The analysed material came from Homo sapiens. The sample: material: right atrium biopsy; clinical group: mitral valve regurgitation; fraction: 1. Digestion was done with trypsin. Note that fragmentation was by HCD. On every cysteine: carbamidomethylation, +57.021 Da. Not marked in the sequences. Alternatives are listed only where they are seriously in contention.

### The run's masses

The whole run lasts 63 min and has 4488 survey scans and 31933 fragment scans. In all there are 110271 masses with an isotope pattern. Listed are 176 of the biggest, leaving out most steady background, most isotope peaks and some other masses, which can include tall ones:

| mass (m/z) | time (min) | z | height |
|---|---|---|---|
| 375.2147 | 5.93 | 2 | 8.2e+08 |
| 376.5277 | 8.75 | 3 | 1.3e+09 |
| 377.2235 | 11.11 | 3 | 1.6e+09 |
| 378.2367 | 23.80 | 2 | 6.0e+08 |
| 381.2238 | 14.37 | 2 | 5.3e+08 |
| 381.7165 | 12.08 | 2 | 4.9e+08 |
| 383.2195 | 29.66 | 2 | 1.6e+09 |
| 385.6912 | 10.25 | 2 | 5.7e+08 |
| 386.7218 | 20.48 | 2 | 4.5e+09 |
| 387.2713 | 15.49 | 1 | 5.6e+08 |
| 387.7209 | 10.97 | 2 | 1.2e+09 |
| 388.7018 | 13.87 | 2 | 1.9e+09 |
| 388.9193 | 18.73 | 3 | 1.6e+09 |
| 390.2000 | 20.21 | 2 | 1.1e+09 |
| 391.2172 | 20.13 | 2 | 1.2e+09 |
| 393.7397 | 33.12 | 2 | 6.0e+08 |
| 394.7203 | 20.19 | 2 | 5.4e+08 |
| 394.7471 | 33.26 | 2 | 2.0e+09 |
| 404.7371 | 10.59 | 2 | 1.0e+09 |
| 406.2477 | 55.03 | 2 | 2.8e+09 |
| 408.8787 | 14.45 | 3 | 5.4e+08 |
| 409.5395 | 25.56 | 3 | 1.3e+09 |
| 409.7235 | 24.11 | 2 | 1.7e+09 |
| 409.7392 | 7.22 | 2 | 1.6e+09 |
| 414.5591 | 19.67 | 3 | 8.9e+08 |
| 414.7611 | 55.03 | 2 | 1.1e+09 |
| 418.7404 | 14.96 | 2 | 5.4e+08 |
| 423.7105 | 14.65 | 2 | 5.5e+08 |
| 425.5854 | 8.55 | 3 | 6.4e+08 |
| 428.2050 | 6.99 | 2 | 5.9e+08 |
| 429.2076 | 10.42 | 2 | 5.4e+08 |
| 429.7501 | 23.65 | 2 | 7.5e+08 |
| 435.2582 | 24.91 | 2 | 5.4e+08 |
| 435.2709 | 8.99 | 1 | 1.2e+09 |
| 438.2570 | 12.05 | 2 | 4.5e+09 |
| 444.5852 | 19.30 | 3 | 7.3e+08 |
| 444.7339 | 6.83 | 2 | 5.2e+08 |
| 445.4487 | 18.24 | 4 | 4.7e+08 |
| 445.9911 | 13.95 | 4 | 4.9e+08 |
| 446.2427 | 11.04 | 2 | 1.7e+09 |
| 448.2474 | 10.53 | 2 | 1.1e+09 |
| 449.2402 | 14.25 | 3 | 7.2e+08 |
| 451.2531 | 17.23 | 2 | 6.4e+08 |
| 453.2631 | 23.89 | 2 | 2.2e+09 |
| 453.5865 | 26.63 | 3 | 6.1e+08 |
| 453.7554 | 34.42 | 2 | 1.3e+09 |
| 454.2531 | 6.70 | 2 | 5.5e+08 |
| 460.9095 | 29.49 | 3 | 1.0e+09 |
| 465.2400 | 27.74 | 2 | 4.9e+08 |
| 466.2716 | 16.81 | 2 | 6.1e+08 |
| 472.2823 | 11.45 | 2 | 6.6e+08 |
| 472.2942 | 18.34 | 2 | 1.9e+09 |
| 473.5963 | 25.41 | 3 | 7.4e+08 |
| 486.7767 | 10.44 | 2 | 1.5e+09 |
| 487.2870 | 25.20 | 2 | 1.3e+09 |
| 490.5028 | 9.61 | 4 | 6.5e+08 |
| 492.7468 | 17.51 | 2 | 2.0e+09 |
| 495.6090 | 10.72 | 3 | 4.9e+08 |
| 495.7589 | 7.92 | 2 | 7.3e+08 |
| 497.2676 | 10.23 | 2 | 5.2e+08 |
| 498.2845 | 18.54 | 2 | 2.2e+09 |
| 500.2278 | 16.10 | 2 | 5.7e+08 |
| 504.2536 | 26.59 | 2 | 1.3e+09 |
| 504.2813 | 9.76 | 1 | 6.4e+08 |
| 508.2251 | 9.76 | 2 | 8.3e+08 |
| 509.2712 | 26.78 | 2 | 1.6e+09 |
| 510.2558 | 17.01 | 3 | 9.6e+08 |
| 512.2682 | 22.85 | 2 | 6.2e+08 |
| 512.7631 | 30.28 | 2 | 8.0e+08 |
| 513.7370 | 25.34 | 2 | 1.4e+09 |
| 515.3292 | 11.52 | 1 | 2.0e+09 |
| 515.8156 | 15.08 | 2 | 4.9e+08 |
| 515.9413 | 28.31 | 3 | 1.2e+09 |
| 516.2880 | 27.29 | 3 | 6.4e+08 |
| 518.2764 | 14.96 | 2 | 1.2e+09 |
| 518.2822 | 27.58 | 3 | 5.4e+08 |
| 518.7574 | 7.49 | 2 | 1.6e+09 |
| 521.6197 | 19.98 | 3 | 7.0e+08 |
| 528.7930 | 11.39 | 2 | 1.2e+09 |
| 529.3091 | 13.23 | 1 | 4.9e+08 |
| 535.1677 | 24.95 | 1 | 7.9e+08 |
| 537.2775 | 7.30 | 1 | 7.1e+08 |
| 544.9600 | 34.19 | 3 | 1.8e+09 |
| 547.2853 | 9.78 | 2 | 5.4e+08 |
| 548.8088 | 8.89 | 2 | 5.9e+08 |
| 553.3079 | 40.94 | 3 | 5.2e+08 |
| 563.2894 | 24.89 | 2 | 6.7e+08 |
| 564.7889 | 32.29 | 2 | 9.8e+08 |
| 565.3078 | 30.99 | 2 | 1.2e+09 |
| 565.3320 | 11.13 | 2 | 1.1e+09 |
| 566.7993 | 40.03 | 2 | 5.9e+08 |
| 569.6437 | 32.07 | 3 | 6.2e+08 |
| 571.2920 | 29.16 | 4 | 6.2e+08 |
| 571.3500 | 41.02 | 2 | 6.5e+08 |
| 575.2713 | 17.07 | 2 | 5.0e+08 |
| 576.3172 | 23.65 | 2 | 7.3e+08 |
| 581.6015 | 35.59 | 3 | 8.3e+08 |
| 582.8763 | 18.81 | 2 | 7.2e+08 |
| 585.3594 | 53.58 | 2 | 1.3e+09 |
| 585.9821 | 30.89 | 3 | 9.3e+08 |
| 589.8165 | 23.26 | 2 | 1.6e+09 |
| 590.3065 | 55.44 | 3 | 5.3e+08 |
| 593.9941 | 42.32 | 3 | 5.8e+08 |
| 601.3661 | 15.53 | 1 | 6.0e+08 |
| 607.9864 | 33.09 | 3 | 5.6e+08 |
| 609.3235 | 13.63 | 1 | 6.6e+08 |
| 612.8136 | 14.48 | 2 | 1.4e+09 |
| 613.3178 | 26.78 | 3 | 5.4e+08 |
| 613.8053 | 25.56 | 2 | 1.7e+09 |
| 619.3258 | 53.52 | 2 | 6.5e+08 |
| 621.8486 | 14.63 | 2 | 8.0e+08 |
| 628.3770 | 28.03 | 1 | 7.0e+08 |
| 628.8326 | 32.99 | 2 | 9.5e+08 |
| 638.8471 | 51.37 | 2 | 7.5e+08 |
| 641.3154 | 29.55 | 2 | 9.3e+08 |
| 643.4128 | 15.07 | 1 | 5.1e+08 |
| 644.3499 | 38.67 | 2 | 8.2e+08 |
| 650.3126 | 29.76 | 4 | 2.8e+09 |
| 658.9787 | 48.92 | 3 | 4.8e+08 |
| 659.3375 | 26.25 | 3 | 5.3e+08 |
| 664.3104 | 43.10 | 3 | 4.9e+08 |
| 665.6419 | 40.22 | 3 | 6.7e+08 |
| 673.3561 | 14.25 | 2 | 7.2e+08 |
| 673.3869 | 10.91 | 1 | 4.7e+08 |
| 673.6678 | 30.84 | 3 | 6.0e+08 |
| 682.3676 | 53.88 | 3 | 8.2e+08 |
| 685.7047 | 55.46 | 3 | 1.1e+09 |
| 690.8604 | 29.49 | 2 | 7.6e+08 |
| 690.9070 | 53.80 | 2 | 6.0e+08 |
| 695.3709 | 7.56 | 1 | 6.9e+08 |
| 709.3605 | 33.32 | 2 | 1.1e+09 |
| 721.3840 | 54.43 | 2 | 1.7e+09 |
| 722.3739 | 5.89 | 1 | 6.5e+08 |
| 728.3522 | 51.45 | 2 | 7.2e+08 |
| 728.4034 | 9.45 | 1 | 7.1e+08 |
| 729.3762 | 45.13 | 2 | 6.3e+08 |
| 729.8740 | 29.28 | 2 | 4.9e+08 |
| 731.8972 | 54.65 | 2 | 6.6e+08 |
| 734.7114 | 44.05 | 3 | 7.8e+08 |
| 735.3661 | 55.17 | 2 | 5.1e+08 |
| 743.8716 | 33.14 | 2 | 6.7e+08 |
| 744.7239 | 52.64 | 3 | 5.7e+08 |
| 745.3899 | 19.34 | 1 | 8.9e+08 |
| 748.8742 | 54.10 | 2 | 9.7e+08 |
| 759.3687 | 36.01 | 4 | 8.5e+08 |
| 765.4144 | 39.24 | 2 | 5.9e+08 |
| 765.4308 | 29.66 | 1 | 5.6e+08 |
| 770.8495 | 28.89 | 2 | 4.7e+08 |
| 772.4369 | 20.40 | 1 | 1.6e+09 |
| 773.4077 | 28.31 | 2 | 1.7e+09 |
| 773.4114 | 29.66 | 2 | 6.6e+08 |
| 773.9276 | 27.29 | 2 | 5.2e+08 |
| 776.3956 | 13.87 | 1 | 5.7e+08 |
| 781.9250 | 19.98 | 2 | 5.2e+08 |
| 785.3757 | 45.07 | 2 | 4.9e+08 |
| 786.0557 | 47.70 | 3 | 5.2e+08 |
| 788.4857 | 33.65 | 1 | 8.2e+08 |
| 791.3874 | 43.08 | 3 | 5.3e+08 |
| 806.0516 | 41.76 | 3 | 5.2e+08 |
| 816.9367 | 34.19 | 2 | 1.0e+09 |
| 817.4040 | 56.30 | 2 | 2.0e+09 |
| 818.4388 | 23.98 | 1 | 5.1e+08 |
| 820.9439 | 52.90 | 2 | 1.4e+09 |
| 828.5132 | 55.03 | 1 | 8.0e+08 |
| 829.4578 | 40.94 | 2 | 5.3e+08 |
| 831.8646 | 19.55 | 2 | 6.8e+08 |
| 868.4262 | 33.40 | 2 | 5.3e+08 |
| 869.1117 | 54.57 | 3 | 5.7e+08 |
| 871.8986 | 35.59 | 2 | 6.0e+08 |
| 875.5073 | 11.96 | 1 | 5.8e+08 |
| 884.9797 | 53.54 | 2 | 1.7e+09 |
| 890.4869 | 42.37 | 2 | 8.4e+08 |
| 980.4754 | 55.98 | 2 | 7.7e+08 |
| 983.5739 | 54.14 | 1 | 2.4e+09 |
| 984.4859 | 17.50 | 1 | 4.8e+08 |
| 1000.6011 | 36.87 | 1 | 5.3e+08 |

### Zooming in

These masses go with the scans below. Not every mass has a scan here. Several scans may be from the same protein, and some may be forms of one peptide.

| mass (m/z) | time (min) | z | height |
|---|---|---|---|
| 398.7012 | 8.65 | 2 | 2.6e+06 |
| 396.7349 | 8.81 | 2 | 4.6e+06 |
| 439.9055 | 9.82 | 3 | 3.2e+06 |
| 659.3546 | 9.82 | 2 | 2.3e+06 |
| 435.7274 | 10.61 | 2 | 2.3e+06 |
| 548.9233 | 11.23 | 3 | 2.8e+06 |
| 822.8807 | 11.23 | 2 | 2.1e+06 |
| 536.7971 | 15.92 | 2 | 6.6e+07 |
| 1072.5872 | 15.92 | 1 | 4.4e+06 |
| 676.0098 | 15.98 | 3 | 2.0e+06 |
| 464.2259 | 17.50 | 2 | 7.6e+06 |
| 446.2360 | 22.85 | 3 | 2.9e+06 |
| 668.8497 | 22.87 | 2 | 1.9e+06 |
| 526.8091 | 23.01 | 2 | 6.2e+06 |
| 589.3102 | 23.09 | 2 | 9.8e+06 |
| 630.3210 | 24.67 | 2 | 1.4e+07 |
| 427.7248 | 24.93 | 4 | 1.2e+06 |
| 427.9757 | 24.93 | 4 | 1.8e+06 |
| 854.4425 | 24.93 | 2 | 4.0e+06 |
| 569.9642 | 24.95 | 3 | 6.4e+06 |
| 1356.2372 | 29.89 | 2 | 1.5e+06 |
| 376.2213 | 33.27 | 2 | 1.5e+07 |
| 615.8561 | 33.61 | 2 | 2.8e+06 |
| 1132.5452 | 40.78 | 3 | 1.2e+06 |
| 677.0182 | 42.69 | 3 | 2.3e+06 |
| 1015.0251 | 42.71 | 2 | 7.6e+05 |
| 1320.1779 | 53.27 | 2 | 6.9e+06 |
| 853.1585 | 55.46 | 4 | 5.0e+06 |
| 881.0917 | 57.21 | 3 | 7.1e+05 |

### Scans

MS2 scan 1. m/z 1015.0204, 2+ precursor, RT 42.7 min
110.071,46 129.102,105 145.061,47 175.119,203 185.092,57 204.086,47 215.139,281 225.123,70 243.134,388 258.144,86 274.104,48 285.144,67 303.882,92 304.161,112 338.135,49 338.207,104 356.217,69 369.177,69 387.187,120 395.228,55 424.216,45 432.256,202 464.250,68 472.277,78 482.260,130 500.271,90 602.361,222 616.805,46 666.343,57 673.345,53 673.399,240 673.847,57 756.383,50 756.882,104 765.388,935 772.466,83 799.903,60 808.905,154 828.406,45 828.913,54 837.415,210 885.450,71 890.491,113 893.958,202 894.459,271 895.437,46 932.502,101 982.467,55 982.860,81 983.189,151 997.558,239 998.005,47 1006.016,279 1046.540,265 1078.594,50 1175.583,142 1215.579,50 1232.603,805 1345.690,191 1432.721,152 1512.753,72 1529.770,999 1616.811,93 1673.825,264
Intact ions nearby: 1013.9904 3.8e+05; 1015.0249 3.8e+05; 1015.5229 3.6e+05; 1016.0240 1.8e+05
Peak assignments: 145.061 internal-GS | 175.119 y1 | 185.092 internal-SP | 215.139 a2 | 225.123 b2-18 | 243.134 b2 | 258.144 internal-KE | 304.161 y2 | 338.207 b3-18 | 356.217 b3 | 387.187 internal-SLGE | 395.228 b4-18 | 432.256 y3 | 472.277 a5 | 482.260 b5-18 | 500.271 b5 | 602.361 y5 | 616.805 y11(2+) | 666.343 b7-18 | 673.345 y12(2+) | 673.399 y6 | 673.847 y12(2+) isotope | 756.383 y14-18(2+) | 756.882 y14-17(2+) | 765.388 y14(2+) | 772.466 y7 | 799.903 y15-18(2+) | 808.905 y15(2+) | 828.406 y16-18(2+) | 828.913 y16-18(2+) isotope | 837.415 y16(2+) | 885.450 y17-17(2+) | 893.958 y17(2+) | 894.459 y17(2+) isotope | 932.502 y8 | 1006.016 parent-18(2+) | 1046.540 y9 | 1175.583 y10 | 1215.579 y11-17 | 1232.603 y11 | 1345.690 y12 | 1432.721 y13 | 1512.753 y14-17 | 1529.770 y14 | 1616.811 y15 | 1673.825 y16
Sequence: ELLGSPSLGENCVAGLKER
P(correct): 99%

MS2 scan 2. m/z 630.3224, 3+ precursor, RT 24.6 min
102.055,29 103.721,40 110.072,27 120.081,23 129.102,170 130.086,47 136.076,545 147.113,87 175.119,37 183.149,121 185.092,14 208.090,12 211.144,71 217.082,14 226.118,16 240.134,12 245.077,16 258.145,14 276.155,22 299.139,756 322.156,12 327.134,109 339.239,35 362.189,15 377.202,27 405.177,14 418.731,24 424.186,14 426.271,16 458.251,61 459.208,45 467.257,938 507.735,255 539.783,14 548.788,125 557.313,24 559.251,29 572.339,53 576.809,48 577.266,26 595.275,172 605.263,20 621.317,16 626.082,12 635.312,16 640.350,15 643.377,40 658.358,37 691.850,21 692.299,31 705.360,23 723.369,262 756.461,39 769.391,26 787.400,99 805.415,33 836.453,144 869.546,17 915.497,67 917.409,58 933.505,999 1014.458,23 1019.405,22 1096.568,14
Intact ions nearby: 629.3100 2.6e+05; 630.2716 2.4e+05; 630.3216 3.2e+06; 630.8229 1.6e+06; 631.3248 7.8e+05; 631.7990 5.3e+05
Peak assignments: 102.055 Imm-E | 129.102 y1-18 | 130.086 y1-17 | 147.113 y1 | 258.145 y2-18 | 276.155 y2 | 426.271 y8-18(2+) | 572.339 y5 | 643.377 y6 | 756.461 y7 | 869.546 y8 | 1019.405 b10
Sequence: TPCGSQASTEILAPKAEK isolated at M+1
P(correct): 90%

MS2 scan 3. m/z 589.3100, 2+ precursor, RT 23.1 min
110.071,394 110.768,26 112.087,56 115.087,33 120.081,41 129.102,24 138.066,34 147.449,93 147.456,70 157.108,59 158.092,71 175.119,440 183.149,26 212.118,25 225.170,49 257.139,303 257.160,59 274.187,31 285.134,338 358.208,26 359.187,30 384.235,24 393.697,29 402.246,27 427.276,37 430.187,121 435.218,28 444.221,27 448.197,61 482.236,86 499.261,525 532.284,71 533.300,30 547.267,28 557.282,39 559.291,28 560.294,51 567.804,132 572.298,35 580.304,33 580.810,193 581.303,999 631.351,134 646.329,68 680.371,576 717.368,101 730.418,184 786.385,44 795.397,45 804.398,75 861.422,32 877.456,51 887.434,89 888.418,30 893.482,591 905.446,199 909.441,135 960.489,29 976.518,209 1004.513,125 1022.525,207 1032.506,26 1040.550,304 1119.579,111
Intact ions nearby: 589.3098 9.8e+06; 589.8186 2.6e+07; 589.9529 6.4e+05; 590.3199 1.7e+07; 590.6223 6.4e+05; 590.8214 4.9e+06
Peak assignments: 110.071 Imm-H | 112.087 Imm-R-17 | 120.081 Imm-F | 157.108 y1-18 | 158.092 y1-17 | 175.119 y1 | 257.139 a2 | 285.134 b2 | 430.187 b3-18 | 448.197 b3 | 532.284 y5 | 547.267 b4 | 580.304 parent-18(2+) | 631.351 y6 | 646.329 b5 | 730.418 y7 | 893.482 y8 | 1040.550 y9
Sequence: HFYVVTAANR
P(correct): 95%

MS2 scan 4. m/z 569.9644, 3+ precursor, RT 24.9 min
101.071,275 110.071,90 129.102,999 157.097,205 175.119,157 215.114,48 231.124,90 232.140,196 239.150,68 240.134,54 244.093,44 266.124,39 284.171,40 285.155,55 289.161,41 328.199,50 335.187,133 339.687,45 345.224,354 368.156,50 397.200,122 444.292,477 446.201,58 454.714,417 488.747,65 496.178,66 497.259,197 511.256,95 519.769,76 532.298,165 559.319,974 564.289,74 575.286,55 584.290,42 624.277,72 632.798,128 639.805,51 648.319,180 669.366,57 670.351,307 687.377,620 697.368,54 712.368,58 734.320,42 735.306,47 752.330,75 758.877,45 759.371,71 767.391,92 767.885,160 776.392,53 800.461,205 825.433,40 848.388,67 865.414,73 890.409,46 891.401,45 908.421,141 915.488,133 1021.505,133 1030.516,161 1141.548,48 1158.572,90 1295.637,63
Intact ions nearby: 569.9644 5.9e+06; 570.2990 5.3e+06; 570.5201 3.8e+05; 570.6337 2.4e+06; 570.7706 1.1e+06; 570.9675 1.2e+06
Peak assignments: 101.071 Imm-Q | 110.071 Imm-H | 129.102 a2 | 157.097 b2 | 175.119 y1 | 215.114 y2-17 | 232.140 y2 | 244.093 internal-QD | 266.124 internal-HQ | 285.155 b3 | 328.199 y3-17 | 335.187 y6-18(2+) | 339.687 b6(2+) | 345.224 y3 | 397.200 b7(2+) | 444.292 y4 | 446.201 b8-17(2+) | 454.714 b8(2+) | 496.178 internal-HQDD | 511.256 b9(2+) | 532.298 b5-18 | 559.319 y5 | 564.289 parent-17(3+) | 575.286 b10(2+) | 632.798 b11(2+) | 639.805 y11-17(2+) | 648.319 y11(2+) | 669.366 y6-18 | 670.351 y6-17 | 687.377 y6 | 712.368 y12(2+) | 758.877 b14-17(2+) | 767.391 b14(2+) | 767.885 y13-17(2+) | 776.392 y13(2+) | 800.461 y7 | 890.409 b8-18 | 891.401 b8-17 | 908.421 b8 | 915.488 y8 | 1021.505 b9 | 1030.516 y9 | 1141.548 y10-17 | 1158.572 y10 | 1295.637 y11
Sequence: GVQKHQDDLQDVIGR
P(correct): 99%

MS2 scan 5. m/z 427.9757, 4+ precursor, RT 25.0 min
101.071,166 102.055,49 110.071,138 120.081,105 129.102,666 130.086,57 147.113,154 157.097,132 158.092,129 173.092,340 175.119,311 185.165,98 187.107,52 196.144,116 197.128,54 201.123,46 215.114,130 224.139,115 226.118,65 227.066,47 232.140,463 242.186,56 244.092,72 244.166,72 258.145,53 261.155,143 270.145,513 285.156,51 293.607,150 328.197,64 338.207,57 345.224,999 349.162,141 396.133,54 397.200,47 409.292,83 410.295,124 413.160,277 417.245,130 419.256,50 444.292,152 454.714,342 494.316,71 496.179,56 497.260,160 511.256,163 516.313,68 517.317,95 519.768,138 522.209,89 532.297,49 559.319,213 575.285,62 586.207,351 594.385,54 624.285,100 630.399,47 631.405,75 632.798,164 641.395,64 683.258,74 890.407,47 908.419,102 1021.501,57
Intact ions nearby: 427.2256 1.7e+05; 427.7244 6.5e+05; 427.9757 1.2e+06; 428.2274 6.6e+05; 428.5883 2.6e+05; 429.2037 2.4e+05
Peak assignments: 101.071 Imm-Q | 110.071 Imm-H | 129.102 a2 | 157.097 b2 | 158.092 y1-17 | 175.119 y1 | 215.114 y2-17 | 232.140 y2 | 244.092 internal-QD | 285.156 b3 | 328.197 y3-17 | 345.224 y3 | 397.200 b7(2+) | 444.292 y4 | 454.714 b8(2+) | 496.179 internal-HQDD | 511.256 b9(2+) | 532.297 b5-18 | 559.319 y5 | 575.285 b10(2+) | 624.285 b11-17(2+) | 632.798 b11(2+) | 890.407 b8-18 | 908.419 b8 | 1021.501 b9
Sequence: GVQKHQDDLQDVIGR isolated at M+1
P(correct): 99%

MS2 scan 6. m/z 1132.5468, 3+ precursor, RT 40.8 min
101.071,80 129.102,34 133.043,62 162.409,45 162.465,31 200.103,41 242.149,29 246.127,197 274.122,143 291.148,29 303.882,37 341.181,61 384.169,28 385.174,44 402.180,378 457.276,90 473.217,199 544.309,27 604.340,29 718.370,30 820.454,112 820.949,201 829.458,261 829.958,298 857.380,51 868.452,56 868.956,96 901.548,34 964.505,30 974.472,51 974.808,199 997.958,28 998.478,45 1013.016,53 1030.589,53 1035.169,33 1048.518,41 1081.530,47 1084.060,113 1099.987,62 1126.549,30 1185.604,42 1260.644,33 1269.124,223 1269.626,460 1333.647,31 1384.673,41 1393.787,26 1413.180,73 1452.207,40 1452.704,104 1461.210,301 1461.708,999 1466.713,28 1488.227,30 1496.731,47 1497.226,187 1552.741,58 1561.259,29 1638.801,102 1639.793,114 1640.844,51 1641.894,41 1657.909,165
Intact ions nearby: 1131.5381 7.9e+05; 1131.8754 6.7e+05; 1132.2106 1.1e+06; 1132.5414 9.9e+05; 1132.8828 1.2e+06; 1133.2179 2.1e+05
Peak assignments: 101.071 Imm-Q | 129.102 y1-18 | 133.043 a1 | 246.127 a2 | 274.122 b2 | 384.169 b3-18 | 385.174 internal-PGTE | 402.180 b3 | 457.276 y5 | 473.217 b4 | 544.309 y6 | 718.370 y8 | 857.380 b8 | 1013.016 y20(2+) | 1185.604 y12 | 1269.124 y25(2+) | 1269.626 y25(2+) isotope | 1333.647 y26(2+) | 1452.207 y29-18(2+) | 1452.704 y29-17(2+) | 1461.210 y29(2+) | 1461.708 y29(2+) isotope | 1496.731 y30(2+) | 1497.226 y30(2+) isotope
Sequence: CLQAPGTEPGEQTPEGARELSPLQESSSPGGVK isolated at M+2
P(correct): 85%

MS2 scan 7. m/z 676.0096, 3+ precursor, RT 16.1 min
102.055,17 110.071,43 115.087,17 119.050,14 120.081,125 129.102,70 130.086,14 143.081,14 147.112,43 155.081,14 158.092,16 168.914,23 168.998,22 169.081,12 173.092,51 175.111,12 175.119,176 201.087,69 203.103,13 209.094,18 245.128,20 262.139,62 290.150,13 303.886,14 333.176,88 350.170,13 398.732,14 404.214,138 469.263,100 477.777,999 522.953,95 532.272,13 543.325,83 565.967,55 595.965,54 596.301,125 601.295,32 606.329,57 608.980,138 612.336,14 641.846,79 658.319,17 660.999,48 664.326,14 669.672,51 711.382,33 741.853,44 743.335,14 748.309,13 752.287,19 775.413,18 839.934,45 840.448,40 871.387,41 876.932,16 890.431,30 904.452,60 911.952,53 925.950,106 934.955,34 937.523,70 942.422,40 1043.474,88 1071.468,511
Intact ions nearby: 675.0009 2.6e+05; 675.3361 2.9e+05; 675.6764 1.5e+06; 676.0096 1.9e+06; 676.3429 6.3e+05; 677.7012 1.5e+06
Peak assignments: 102.055 Imm-E | 155.081 internal-PG | 158.092 y1-17 | 173.092 a2 | 175.119 y1 | 201.087 b2 | 469.263 y9-17(2+) | 477.777 y9(2+) | 543.325 y5 | 565.967 y16(3+) | 606.329 y12(2+) | 608.980 y17(3+) | 641.846 y13(2+) | 669.672 parent-18(3+) | 711.382 y14-17(2+) | 741.853 b14(2+) | 743.335 b6 | 775.413 y15-17(2+) | 839.934 y16-17(2+) | 871.387 b8 | 890.431 b17(2+) | 904.452 y17-17(2+) | 925.950 b18(2+) | 937.523 y9-17 | 942.422 b9 | 1043.474 a10 | 1071.468 b10
Sequence: AEEEQRAGAEPGTRPSLAR isolated at M+1
P(correct): 99%

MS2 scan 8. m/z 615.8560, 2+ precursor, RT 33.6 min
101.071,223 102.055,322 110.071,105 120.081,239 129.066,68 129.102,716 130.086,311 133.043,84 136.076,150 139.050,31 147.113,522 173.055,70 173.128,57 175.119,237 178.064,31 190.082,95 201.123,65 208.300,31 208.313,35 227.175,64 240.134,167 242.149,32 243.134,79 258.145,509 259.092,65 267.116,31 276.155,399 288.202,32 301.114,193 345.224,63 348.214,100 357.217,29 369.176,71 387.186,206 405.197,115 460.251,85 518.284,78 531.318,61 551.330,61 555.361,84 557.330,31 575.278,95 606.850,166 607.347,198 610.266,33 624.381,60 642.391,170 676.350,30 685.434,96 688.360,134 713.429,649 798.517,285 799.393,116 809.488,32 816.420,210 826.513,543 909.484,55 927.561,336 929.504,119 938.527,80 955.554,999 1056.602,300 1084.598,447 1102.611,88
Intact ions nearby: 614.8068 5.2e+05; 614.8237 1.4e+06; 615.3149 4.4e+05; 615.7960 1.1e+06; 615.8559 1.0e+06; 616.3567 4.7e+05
Peak assignments: 102.055 Imm-E | 129.102 y1-18 | 130.086 y1-17 | 147.113 y1 | 243.134 internal-LE | 258.145 y2-18 | 259.092 internal-EE | 276.155 y2 | 348.214 b7-18(2+) | 357.217 b7(2+) | 387.186 y3-18 | 405.197 y3 | 518.284 y4 | 555.361 b5 | 606.850 parent-18(2+) | 607.347 parent-17(2+) | 624.381 b6-18 | 642.391 b6 | 676.350 y6 | 685.434 a7 | 713.429 b7 | 798.517 a8 | 809.488 b8-17 | 826.513 b8 | 927.561 a9 | 938.527 b9-17 | 955.554 b9 | 1056.602 a10 | 1084.598 b10
Sequence: RLTLASALEEK
P(correct): 99%

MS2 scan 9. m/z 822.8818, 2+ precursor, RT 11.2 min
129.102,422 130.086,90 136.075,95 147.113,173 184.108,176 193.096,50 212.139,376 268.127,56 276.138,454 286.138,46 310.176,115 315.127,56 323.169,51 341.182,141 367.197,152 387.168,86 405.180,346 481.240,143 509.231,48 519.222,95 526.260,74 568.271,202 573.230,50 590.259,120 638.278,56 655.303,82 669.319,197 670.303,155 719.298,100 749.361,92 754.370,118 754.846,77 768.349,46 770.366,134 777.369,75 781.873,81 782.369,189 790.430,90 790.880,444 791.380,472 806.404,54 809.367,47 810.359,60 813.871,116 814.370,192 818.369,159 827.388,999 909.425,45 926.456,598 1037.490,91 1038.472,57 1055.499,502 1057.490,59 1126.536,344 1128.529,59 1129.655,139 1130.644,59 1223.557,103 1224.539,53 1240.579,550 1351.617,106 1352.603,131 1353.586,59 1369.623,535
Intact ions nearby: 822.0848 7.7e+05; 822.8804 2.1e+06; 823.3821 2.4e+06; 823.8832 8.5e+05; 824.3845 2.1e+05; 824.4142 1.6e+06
Peak assignments: 129.102 y1-18 | 130.086 y1-17 | 136.075 Imm-Y | 147.113 y1 | 212.139 b2-64 | 268.127 internal-EVG-18 | 276.138 b2 | 286.138 internal-EVG | 310.176 y2 | 315.127 internal-ENA | 341.182 b3-64 | 367.197 y3 | 387.168 b3-18 | 405.180 b3 | 481.240 y4 | 519.222 b4 | 526.260 b5-64 | 568.271 y5 | 573.230 b5-17 | 590.259 b5 | 655.303 b6-64 | 669.319 y6 | 719.298 b6 | 749.361 y14(2+) | 754.370 b7-64 | 770.366 y7 | 790.880 parent-64(2+) | 791.380 parent-64(2+) isotope | 810.359 y8-17 | 813.871 parent-18(2+) | 814.370 parent-17(2+) | 818.369 b7 | 827.388 y8 | 909.425 y9-17 | 926.456 y9 | 1037.490 y10-18 | 1038.472 y10-17 | 1055.499 y10 | 1126.536 y11 | 1223.557 y12-17 | 1240.579 y12 | 1351.617 y13-18 | 1352.603 y13-17 | 1369.623 y13
Sequence: M[Oxidation]KENAEVGTTSNGYK
P(correct): 99%

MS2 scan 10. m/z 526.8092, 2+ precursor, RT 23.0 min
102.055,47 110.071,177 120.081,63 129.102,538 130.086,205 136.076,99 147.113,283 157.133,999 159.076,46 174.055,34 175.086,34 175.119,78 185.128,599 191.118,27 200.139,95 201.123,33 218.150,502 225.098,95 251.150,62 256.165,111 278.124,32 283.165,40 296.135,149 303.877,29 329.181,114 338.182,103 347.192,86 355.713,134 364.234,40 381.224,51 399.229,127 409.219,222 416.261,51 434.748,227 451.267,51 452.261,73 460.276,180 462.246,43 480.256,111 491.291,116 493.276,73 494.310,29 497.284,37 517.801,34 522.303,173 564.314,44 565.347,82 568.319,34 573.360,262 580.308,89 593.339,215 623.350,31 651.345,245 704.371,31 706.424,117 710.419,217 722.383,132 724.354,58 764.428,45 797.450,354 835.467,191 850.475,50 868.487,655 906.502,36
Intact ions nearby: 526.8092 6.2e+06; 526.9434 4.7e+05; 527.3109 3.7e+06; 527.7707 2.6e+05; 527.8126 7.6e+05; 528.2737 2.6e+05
Peak assignments: 102.055 Imm-E | 110.071 Imm-H | 129.102 y1-18 | 130.086 y1-17 | 147.113 y1 | 157.133 a2 | 159.076 internal-AS | 185.128 b2 | 200.139 y2-18 | 201.123 y2-17 | 218.150 y2 | 225.098 internal-SH | 251.150 internal-HL | 256.165 b3 | 278.124 internal-ASH-18 | 296.135 internal-ASH | 329.181 y3-18 | 338.182 internal-SHL | 347.192 y3 | 355.713 y6(2+) | 364.234 internal-HLI | 399.229 y7(2+) | 409.219 internal-LASH | 434.748 y8(2+) | 451.267 internal-SHLI | 452.261 a5 | 460.276 y4 | 462.246 b5-18 | 480.256 b5 | 491.291 y9(2+) | 493.276 internal-HLIE | 517.801 parent-18(2+) | 565.347 a6 | 573.360 y5 | 593.339 b6 | 706.424 b7 | 710.419 y6 | 797.450 y7 | 835.467 b8 | 850.475 y8-18 | 868.487 y8 | 906.502 b9
Sequence: ALASHLIEAK
P(correct): 99%

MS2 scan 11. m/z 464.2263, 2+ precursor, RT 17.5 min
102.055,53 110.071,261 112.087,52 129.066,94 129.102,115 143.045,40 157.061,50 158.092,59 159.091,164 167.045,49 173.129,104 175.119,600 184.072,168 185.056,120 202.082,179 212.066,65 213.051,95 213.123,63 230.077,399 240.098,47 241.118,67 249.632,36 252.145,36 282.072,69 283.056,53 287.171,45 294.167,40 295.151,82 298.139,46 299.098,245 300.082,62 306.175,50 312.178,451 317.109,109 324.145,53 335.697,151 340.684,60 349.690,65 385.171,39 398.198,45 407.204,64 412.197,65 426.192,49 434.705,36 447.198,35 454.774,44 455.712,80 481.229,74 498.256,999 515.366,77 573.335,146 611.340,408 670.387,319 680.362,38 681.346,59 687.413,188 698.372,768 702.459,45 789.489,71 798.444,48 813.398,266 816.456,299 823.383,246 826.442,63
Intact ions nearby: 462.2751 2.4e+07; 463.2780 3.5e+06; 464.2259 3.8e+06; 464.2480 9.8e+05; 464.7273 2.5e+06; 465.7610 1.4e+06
Peak assignments: 110.071 Imm-H | 112.087 Imm-R-17 | 158.092 y1-17 | 159.091 Imm-W | 175.119 y1 | 202.082 a2 | 212.066 b2-18 | 213.051 b2-17 | 230.077 b2 | 294.167 y2-18 | 295.151 y2-17 | 299.098 b3-18 | 300.082 b3-17 | 306.175 y4(2+) | 312.178 y2 | 317.109 b3 | 324.145 internal-WH | 340.684 y5-18(2+) | 349.690 y5(2+) | 398.198 y6-18(2+) | 407.204 y6(2+) | 455.712 parent-17(2+) | 481.229 y3-17 | 498.256 y3 | 611.340 y4 | 680.362 y5-18 | 681.346 y5-17 | 698.372 y5 | 813.398 y6
Sequence: NDSLWHR
P(correct): 99%

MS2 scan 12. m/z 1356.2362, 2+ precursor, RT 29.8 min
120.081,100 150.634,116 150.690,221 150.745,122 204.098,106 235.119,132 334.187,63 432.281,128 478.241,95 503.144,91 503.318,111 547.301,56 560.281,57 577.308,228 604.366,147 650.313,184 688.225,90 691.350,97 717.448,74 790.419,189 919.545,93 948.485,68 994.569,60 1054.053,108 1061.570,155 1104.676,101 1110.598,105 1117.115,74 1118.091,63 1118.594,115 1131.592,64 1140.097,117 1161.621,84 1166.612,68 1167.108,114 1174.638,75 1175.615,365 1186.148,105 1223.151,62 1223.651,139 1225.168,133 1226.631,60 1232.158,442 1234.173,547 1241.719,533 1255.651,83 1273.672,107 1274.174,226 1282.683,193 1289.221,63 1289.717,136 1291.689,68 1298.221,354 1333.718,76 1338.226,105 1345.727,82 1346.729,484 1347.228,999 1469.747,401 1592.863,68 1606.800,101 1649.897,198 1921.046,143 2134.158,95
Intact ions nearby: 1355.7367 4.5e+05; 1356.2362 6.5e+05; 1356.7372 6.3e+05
Peak assignments: 235.119 internal-PH | 334.187 internal-PHV | 432.281 y4 | 478.241 b4 | 503.318 y5 | 547.301 internal-PHVNV | 560.281 b5-17 | 577.308 b5 | 604.366 y6 | 691.350 b6 | 717.448 y7 | 790.419 b7 | 919.545 y9 | 948.485 b9 | 1054.053 b20(2+) | 1061.570 b10 | 1117.115 y22(2+) | 1118.594 b11 | 1131.592 b22-17(2+) | 1140.097 b22(2+) | 1166.612 b23-18(2+) | 1167.108 b23-17(2+) | 1175.615 b23(2+) | 1223.151 b24-18(2+) | 1223.651 b24-17(2+) | 1225.168 y24-18(2+) | 1232.158 b24(2+) | 1234.173 y24(2+) | 1241.719 y12 | 1255.651 b12 | 1273.672 b25-18(2+) | 1274.174 b25-17(2+) | 1282.683 b25(2+) | 1289.221 y25-18(2+) | 1289.717 y25-17(2+) | 1298.221 y25(2+) | 1346.729 parent-18(2+) | 1347.228 parent-17(2+) | 1469.747 b14 | 1592.863 y15 | 1606.800 b15 | 1649.897 y16 | 1921.046 y19 | 2134.158 y21
Sequence: DKPHVNVGTIGHVDHGKTTLTAAITK isolated at M+1
P(correct): 99%

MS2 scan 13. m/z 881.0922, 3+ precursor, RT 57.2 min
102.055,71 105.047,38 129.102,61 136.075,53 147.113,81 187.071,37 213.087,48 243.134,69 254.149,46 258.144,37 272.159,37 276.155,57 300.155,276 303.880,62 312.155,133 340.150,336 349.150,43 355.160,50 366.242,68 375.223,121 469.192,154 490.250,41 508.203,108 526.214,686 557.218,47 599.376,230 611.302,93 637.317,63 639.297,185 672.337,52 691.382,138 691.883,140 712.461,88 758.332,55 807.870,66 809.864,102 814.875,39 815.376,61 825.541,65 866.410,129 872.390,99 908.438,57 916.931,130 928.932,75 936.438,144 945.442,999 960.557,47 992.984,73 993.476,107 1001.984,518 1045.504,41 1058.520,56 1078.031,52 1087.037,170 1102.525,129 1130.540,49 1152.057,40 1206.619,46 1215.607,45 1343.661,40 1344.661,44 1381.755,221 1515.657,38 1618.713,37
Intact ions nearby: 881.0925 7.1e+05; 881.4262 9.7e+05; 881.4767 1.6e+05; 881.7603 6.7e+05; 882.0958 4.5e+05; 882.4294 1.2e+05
Peak assignments: 102.055 Imm-E | 129.102 y1-18 | 147.113 y1 | 187.071 internal-EG | 243.134 internal-LE | 254.149 internal-IGT-18 | 258.144 y2-18 | 272.159 internal-IGT | 276.155 y2 | 300.155 internal-LEG | 312.155 a3 | 340.150 b3 | 375.223 y3 | 469.192 b4 | 490.250 y4 | 508.203 b5-18 | 526.214 b5 | 611.302 a6 | 637.317 y5 | 639.297 b6 | 672.337 y11(2+) | 809.864 y13(2+) | 866.410 y14(2+) | 908.438 y7 | 916.931 y15(2+) | 936.438 y16-18(2+) | 945.442 y16(2+) | 992.984 y17-18(2+) | 993.476 y17-17(2+) | 1001.984 y17(2+) | 1045.504 y8 | 1058.520 y18(2+) | 1078.031 y19-18(2+) | 1087.037 y19(2+) | 1102.525 y9 | 1215.607 y10 | 1343.661 y11 | 1344.661 y11 isotope | 1618.713 y13
Sequence: [Gln->pyro-Glu]-QDLEGLIGTLCDQIGHRDFDVEK
P(correct): 99%

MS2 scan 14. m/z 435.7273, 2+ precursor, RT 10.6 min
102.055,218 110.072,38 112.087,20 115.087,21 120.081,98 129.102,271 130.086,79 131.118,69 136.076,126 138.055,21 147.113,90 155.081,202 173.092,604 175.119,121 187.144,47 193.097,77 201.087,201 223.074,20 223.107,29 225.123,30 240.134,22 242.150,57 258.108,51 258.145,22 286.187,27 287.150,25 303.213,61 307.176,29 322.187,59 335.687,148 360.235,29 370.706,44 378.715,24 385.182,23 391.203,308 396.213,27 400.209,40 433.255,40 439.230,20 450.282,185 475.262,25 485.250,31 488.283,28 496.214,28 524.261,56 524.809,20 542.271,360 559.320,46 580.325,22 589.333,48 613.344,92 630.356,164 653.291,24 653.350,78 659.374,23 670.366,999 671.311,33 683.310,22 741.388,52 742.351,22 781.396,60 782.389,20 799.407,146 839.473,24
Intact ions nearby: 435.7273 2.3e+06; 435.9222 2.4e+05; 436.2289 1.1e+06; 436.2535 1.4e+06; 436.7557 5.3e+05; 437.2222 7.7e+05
Peak assignments: 102.055 Imm-E | 112.087 Imm-R-17 | 120.081 Imm-F | 129.102 y1-18 | 130.086 y1-17 | 136.076 Imm-Y | 147.113 y1 | 173.092 a2 | 201.087 b2 | 258.108 b3 | 286.187 y2-17 | 303.213 y2 | 307.176 y4(2+) | 335.687 y5(2+) | 391.203 y6-18(2+) | 400.209 y6(2+) | 433.255 y3-17 | 450.282 y3 | 524.261 internal-GYFR | 613.344 y4 | 670.366 y5 | 781.396 y6-18 | 782.389 y6-17 | 799.407 y6
Sequence: AEGYFRK
P(correct): 99%

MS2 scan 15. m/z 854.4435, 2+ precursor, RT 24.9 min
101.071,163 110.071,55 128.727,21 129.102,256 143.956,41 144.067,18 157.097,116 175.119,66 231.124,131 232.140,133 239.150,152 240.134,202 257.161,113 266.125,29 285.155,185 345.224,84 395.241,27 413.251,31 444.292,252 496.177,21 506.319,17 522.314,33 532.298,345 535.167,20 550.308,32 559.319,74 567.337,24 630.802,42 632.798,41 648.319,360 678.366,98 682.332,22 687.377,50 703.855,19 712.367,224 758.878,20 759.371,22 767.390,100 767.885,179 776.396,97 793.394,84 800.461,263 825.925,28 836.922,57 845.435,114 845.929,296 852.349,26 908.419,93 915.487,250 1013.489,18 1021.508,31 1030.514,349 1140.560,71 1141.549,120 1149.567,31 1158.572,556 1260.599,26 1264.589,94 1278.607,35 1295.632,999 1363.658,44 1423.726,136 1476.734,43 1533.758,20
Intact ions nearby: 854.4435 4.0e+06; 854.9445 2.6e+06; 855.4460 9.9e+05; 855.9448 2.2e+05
The same neutral mass as scan 4, at another charge and at about the same time. Shared peaks include that scan's y7, y8, y9, y10, y11, y11(2+), y12(2+) and y13(2+).
Peak assignments: 101.071 Imm-Q | 110.071 Imm-H | 129.102 a2 | 157.097 b2 | 175.119 y1 | 232.140 y2 | 257.161 a3 | 266.125 internal-HQ | 285.155 b3 | 345.224 y3 | 395.241 b4-18 | 413.251 b4 | 444.292 y4 | 496.177 internal-HQDD | 522.314 a5 | 532.298 b5-18 | 550.308 b5 | 559.319 y5 | 632.798 b11(2+) | 648.319 y11(2+) | 678.366 b6 | 682.332 b12(2+) | 687.377 y6 | 703.855 y12-17(2+) | 712.367 y12(2+) | 758.878 b14-17(2+) | 767.390 b14(2+) | 767.885 y13-17(2+) | 776.396 y13(2+) | 793.394 b7 | 800.461 y7 | 825.925 y14(2+) | 845.435 parent-18(2+) | 845.929 parent-17(2+) | 908.419 b8 | 915.487 y8 | 1013.489 y9-17 | 1021.508 b9 | 1030.514 y9 | 1140.560 y10-18 | 1141.549 y10-17 | 1149.567 b10 | 1158.572 y10 | 1264.589 b11 | 1278.607 y11-17 | 1295.632 y11 | 1363.658 b12 | 1423.726 y12 | 1476.734 b13 | 1533.758 b14
Sequence: GVQKHQDDLQDVIGR
P(correct): 99%

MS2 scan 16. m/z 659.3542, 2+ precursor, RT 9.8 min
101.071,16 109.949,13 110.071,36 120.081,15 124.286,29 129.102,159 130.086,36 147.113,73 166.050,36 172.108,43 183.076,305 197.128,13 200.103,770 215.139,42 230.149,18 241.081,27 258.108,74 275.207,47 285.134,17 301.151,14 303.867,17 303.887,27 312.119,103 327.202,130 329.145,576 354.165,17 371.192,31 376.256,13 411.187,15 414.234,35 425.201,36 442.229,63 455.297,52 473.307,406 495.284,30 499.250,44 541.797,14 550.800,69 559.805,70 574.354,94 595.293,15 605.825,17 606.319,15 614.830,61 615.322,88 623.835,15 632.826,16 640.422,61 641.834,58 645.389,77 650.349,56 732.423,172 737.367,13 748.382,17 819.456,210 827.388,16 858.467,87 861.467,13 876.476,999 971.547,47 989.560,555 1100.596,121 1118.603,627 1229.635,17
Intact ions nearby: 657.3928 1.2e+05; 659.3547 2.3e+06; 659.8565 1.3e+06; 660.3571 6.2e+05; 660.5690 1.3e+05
Peak assignments: 101.071 Imm-Q | 129.102 y1-18 | 130.086 y1-17 | 147.113 y1 | 172.108 a2 | 183.076 b2-17 | 200.103 b2 | 230.149 internal-TK | 258.108 internal-QE | 275.207 y2 | 301.151 a3 | 312.119 b3-17 | 327.202 internal-PTK | 329.145 b3 | 371.192 internal-QEL | 376.256 y3 | 414.234 a4 | 425.201 b4-17 | 442.229 b4 | 455.297 y4-18 | 473.307 y4 | 495.284 y10(2+) | 499.250 b5 | 550.800 y11-18(2+) | 559.805 y11(2+) | 574.354 y5 | 614.830 y12-18(2+) | 615.322 y12-17(2+) | 623.835 y12(2+) | 645.389 y6 | 650.349 parent-18(2+) | 732.423 y7 | 819.456 y8 | 827.388 b9-18 | 858.467 y9-18 | 876.476 y9 | 971.547 y10-18 | 989.560 y10 | 1100.596 y11-18 | 1118.603 y11 | 1229.635 y12-17
Sequence: AQELGSSATPTKK
P(correct): 99%

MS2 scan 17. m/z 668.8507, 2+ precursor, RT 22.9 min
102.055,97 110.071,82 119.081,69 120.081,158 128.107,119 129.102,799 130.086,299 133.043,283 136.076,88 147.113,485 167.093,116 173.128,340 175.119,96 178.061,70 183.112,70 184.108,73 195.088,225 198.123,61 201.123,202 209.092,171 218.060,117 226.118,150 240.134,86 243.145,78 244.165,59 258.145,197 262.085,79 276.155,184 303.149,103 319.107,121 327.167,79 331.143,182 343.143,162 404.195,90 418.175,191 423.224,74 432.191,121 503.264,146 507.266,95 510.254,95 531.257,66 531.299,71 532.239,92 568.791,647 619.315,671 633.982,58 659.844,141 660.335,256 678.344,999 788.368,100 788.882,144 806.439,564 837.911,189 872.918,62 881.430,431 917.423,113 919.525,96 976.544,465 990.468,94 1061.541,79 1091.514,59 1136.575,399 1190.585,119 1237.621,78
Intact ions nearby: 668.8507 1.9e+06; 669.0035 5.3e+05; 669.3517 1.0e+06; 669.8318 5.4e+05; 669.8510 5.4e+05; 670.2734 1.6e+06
Peak assignments: 102.055 Imm-E | 120.081 Imm-F | 129.102 y1-18 | 130.086 y1-17 | 133.043 Imm-C(cam) | 147.113 y1 | 173.128 a2 | 183.112 b2-18 | 201.123 b2 | 218.060 internal-CG | 258.145 y2-18 | 262.085 internal-TC | 276.155 y2 | 319.107 internal-TCG | 331.143 internal-CGI | 343.143 b3-18 | 418.175 b4 | 423.224 y3 | 432.191 internal-TCGI | 503.264 a5 | 510.254 y4 | 531.257 b5 | 532.239 internal-PASFE | 568.791 y10(2+) | 619.315 y11(2+) | 659.844 parent-18(2+) | 660.335 parent-17(2+) | 678.344 y6 | 806.439 y7 | 919.525 y8 | 976.544 y9 | 1061.541 b10 | 1136.575 y10 | 1190.585 b11 | 1237.621 y11
Sequence: VTCGIKPASFEK
P(correct): 99%

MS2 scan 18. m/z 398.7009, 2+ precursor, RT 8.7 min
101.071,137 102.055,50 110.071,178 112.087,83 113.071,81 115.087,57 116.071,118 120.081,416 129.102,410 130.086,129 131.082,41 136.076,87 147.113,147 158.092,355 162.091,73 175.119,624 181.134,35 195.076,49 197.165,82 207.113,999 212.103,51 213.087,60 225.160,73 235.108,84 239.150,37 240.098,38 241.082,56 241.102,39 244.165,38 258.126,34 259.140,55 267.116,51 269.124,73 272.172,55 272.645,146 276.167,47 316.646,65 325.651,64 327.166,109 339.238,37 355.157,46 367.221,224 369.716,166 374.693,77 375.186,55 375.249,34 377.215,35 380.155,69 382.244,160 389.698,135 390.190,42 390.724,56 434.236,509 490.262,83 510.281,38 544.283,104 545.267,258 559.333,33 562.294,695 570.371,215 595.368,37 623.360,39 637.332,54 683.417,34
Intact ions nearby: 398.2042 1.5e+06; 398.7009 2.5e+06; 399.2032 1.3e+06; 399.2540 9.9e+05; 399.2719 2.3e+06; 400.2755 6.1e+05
Peak assignments: 101.071 Imm-Q | 112.087 Imm-R-17 | 120.081 Imm-F | 158.092 y1-17 | 175.119 y1 | 207.113 a2 | 235.108 b2 | 259.140 y2-17 | 272.645 y5-18(2+) | 276.167 y2 | 377.215 y3 | 389.698 parent-18(2+) | 390.190 parent-17(2+) | 434.236 y4 | 544.283 y5-18 | 545.267 y5-17 | 562.294 y5
Sequence: SFQGTTR
P(correct): 98%

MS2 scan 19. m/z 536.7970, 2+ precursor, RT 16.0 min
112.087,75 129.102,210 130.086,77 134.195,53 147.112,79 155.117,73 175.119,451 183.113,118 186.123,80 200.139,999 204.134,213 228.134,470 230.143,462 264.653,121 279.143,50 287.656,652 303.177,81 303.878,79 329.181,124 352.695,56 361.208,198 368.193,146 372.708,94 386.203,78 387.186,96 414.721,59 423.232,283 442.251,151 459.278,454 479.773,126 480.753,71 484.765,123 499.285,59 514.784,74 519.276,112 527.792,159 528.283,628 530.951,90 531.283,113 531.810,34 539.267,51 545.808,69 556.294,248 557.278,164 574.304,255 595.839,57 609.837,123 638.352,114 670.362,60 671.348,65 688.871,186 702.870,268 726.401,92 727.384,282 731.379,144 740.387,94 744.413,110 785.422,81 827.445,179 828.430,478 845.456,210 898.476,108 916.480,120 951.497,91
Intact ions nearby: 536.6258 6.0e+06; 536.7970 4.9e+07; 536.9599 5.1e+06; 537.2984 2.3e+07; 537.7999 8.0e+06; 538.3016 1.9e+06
Peak assignments: 112.087 Imm-R-17 | 175.119 y1 | 200.139 a2 | 228.134 b2 | 279.143 y4-17(2+) | 287.656 y4(2+) | 329.181 b3 | 368.193 b4-18 | 372.708 y6(2+) | 386.203 b4 | 387.186 internal-TGLN[Deamidated] | 414.721 y7-17(2+) | 423.232 y7(2+) | 442.251 y3-17 | 459.278 y3 | 479.773 y8(2+) | 499.285 b5 | 527.792 parent-18(2+) | 528.283 parent-17(2+) | 556.294 y4-18 | 557.278 y4-17 | 574.304 y4 | 670.362 y5-17 | 727.384 y6-17 | 744.413 y6 | 827.445 y7-18 | 828.430 y7-17 | 845.456 y7 | 898.476 b8
Sequence: NLTGLN[Deamidated]QRR
P(correct): 99%

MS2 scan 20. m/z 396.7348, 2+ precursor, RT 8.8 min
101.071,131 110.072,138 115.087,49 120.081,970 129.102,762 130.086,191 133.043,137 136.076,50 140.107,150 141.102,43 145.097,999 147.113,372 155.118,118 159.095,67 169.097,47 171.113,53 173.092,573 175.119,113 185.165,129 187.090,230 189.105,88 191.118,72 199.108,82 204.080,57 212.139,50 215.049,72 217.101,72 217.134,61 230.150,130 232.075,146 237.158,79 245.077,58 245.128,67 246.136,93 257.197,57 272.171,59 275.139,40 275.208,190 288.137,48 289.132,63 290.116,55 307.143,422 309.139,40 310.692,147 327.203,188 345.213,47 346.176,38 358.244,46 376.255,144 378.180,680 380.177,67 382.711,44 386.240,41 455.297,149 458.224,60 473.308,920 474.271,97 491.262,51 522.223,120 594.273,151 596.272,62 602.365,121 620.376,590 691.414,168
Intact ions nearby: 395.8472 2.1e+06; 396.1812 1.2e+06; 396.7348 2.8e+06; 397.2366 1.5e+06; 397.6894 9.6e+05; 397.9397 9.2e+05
Peak assignments: 120.081 Imm-F | 129.102 y1-18 | 130.086 y1-17 | 145.097 a2 | 147.113 y1 | 171.113 internal-PT-28 | 173.092 b2 | 199.108 internal-PT | 212.139 internal-TK-18 | 217.134 internal-FP-28 | 230.150 internal-TK | 237.158 y4(2+) | 245.128 internal-FP | 257.197 y2-18 | 275.208 y2 | 310.692 y5(2+) | 327.203 internal-PTK | 346.176 internal-FPT | 358.244 y3-18 | 376.255 y3 | 455.297 y4-18 | 473.308 y4 | 474.271 internal-FPTK | 602.365 y5-18 | 620.376 y5 | 691.414 y6
Sequence: TAFPTKK
P(correct): 99%

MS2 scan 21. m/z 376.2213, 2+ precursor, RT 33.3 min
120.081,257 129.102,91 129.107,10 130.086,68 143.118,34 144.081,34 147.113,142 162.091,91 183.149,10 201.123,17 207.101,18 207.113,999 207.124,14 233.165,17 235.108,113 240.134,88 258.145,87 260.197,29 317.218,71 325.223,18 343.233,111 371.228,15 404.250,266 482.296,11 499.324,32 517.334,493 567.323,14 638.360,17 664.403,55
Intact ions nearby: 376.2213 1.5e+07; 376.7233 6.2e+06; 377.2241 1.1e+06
Peak assignments: 120.081 Imm-F | 129.102 y1-18 | 130.086 y1-17 | 147.113 y1 | 201.123 internal-LS | 207.113 a2 | 235.108 b2 | 240.134 internal-LSG-18 | 258.145 internal-LSG | 260.197 y2 | 317.218 y3 | 371.228 internal-LSGI | 404.250 y4 | 499.324 y5-18 | 517.334 y5 | 664.403 y6
Sequence: SFLSGIK
P(correct): 99%

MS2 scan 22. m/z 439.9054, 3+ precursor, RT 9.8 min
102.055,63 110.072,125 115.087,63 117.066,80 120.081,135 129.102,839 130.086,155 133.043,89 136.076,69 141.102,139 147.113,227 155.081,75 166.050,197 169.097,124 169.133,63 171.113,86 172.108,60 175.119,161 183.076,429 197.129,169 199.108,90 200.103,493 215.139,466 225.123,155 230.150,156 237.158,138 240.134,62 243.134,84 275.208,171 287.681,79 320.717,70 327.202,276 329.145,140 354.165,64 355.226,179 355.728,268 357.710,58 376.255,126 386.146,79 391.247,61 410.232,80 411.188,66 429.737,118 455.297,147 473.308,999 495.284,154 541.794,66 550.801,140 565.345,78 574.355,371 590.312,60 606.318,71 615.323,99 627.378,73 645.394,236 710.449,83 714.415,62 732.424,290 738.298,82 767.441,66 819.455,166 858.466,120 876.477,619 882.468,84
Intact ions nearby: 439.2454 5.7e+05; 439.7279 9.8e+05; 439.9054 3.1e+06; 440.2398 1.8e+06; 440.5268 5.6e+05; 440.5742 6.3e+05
The same neutral mass as scan 16, in a different charge state and at about the same time. The peaks in common include scan 16's y3, y4, y5, y6, y7, y8, y9 and y10(2+).
Peak assignments: 102.055 Imm-E | 129.102 y1-18 | 130.086 y1-17 | 147.113 y1 | 171.113 internal-LG | 172.108 a2 | 183.076 b2-17 | 199.108 internal-TP | 200.103 b2 | 215.139 internal-EL-28 | 225.123 internal-EL-18 | 230.150 internal-TK | 237.158 y4(2+) | 243.134 internal-EL | 275.208 y2 | 287.681 y5(2+) | 327.202 internal-PTK | 329.145 b3 | 357.710 y7-18(2+) | 376.255 y3 | 410.232 y8(2+) | 429.737 y9-18(2+) | 455.297 y4-18 | 473.308 y4 | 495.284 y10(2+) | 550.801 y11-18(2+) | 574.355 y5 | 615.323 y12-17(2+) | 627.378 y6-18 | 645.394 y6 | 714.415 y7-18 | 732.424 y7 | 819.455 y8 | 858.466 y9-18 | 876.477 y9
Sequence: AQELGSSATPTKK
P(correct): 99%

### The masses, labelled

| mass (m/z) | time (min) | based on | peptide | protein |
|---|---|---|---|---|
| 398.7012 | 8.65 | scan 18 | SFQGTTR | MACF1 |
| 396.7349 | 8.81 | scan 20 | TAFPTKK | TATDN1 |
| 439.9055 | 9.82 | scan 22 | AQELGSSATPTKK | MYO18B |
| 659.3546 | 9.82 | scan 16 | AQELGSSATPTKK | MYO18B |
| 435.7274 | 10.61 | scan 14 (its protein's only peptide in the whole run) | AEGYFRK | ERAP1 (or a close relative) (rests on one peptide) |
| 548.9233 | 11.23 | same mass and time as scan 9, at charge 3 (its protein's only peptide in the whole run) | M[Oxidation]KENAEVGTTSNGYK | DSC2 (rests on one peptide) |
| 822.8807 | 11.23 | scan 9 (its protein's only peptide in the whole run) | M[Oxidation]KENAEVGTTSNGYK | DSC2 (rests on one peptide) |
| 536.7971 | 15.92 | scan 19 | NLTGLN[Deamidated]QRR | COQ9 |
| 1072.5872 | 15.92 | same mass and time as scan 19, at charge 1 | NLTGLN[Deamidated]QRR | COQ9 |
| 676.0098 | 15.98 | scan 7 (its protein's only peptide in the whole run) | AEEEQRAGAEPGTRPSLAR isolated at M+1 | MYLK3 (rests on one peptide) |
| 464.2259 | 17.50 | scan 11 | NDSLWHR | MFF |
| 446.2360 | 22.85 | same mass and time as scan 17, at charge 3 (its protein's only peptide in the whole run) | VTCGIKPASFEK | WNK2 (rests on one peptide) |
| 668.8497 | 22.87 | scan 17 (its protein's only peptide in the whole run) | VTCGIKPASFEK | WNK2 (rests on one peptide) |
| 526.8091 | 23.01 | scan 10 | ALASHLIEAK | EHD2 |
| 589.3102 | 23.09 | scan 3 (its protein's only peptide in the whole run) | HFYVVTAANR | MYLK3 (rests on one peptide) |
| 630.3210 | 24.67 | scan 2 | TPCGSQASTEILAPKAEK isolated at M+1 | MYO18B |
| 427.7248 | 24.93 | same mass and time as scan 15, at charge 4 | GVQKHQDDLQDVIGR | TATDN1 |
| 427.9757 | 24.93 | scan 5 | GVQKHQDDLQDVIGR isolated at M+1 | TATDN1 |
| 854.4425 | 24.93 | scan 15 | GVQKHQDDLQDVIGR | TATDN1 |
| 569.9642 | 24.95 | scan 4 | GVQKHQDDLQDVIGR | TATDN1 |
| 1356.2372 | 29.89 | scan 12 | DKPHVNVGTIGHVDHGKTTLTAAITK isolated at M+1 | TUFM |
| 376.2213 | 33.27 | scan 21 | SFLSGIK | MYO18B |
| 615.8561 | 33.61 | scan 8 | RLTLASALEEK | MACF1 |
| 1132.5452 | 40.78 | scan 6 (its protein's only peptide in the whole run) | CLQAPGTEPGEQTPEGARELSPLQESSSPGGVK isolated at M+2 | MYLK3 (rests on one peptide) |
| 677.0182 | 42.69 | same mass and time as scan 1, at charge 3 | ELLGSPSLGENCVAGLKER | MYO18B |
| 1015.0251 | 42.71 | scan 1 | ELLGSPSLGENCVAGLKER | MYO18B |
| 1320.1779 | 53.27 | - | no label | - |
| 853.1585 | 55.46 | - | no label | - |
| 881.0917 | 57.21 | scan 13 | [Gln->pyro-Glu]-QDLEGLIGTLCDQIGHRDFDVEK | MYO18B |

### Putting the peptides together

- Scans 1, 2, 13, 16, 21 and 22: 5 peptides of Unconventional myosin-XVIIIb (MYO18B, Q8IUG5). These scans cover residues 128-140, 198-215, 1671-1689, 1776-1798 and 2483-2489 of its 2567 residues.
- Scans 3, 6 and 7: 3 peptides of Myosin light chain kinase 3 (MYLK3, Q32MK0). These scans cover residues 381-432 and 802-811 of its 819 residues.
- Scans 4, 5, 15 and 20: 2 peptides of Deoxyribonuclease TATDN1 (TATDN1, Q6P1N9). These scans cover residues 24-38 and 240-246 of its 297 residues.
- Scans 8 and 18: 2 peptides of Microtubule-actin cross-linking factor 1, isoforms 1/2/3/4/5 (MACF1, Q9UPN3). These scans cover residues 2706-2716 and 3140-3146 of its 7388 residues.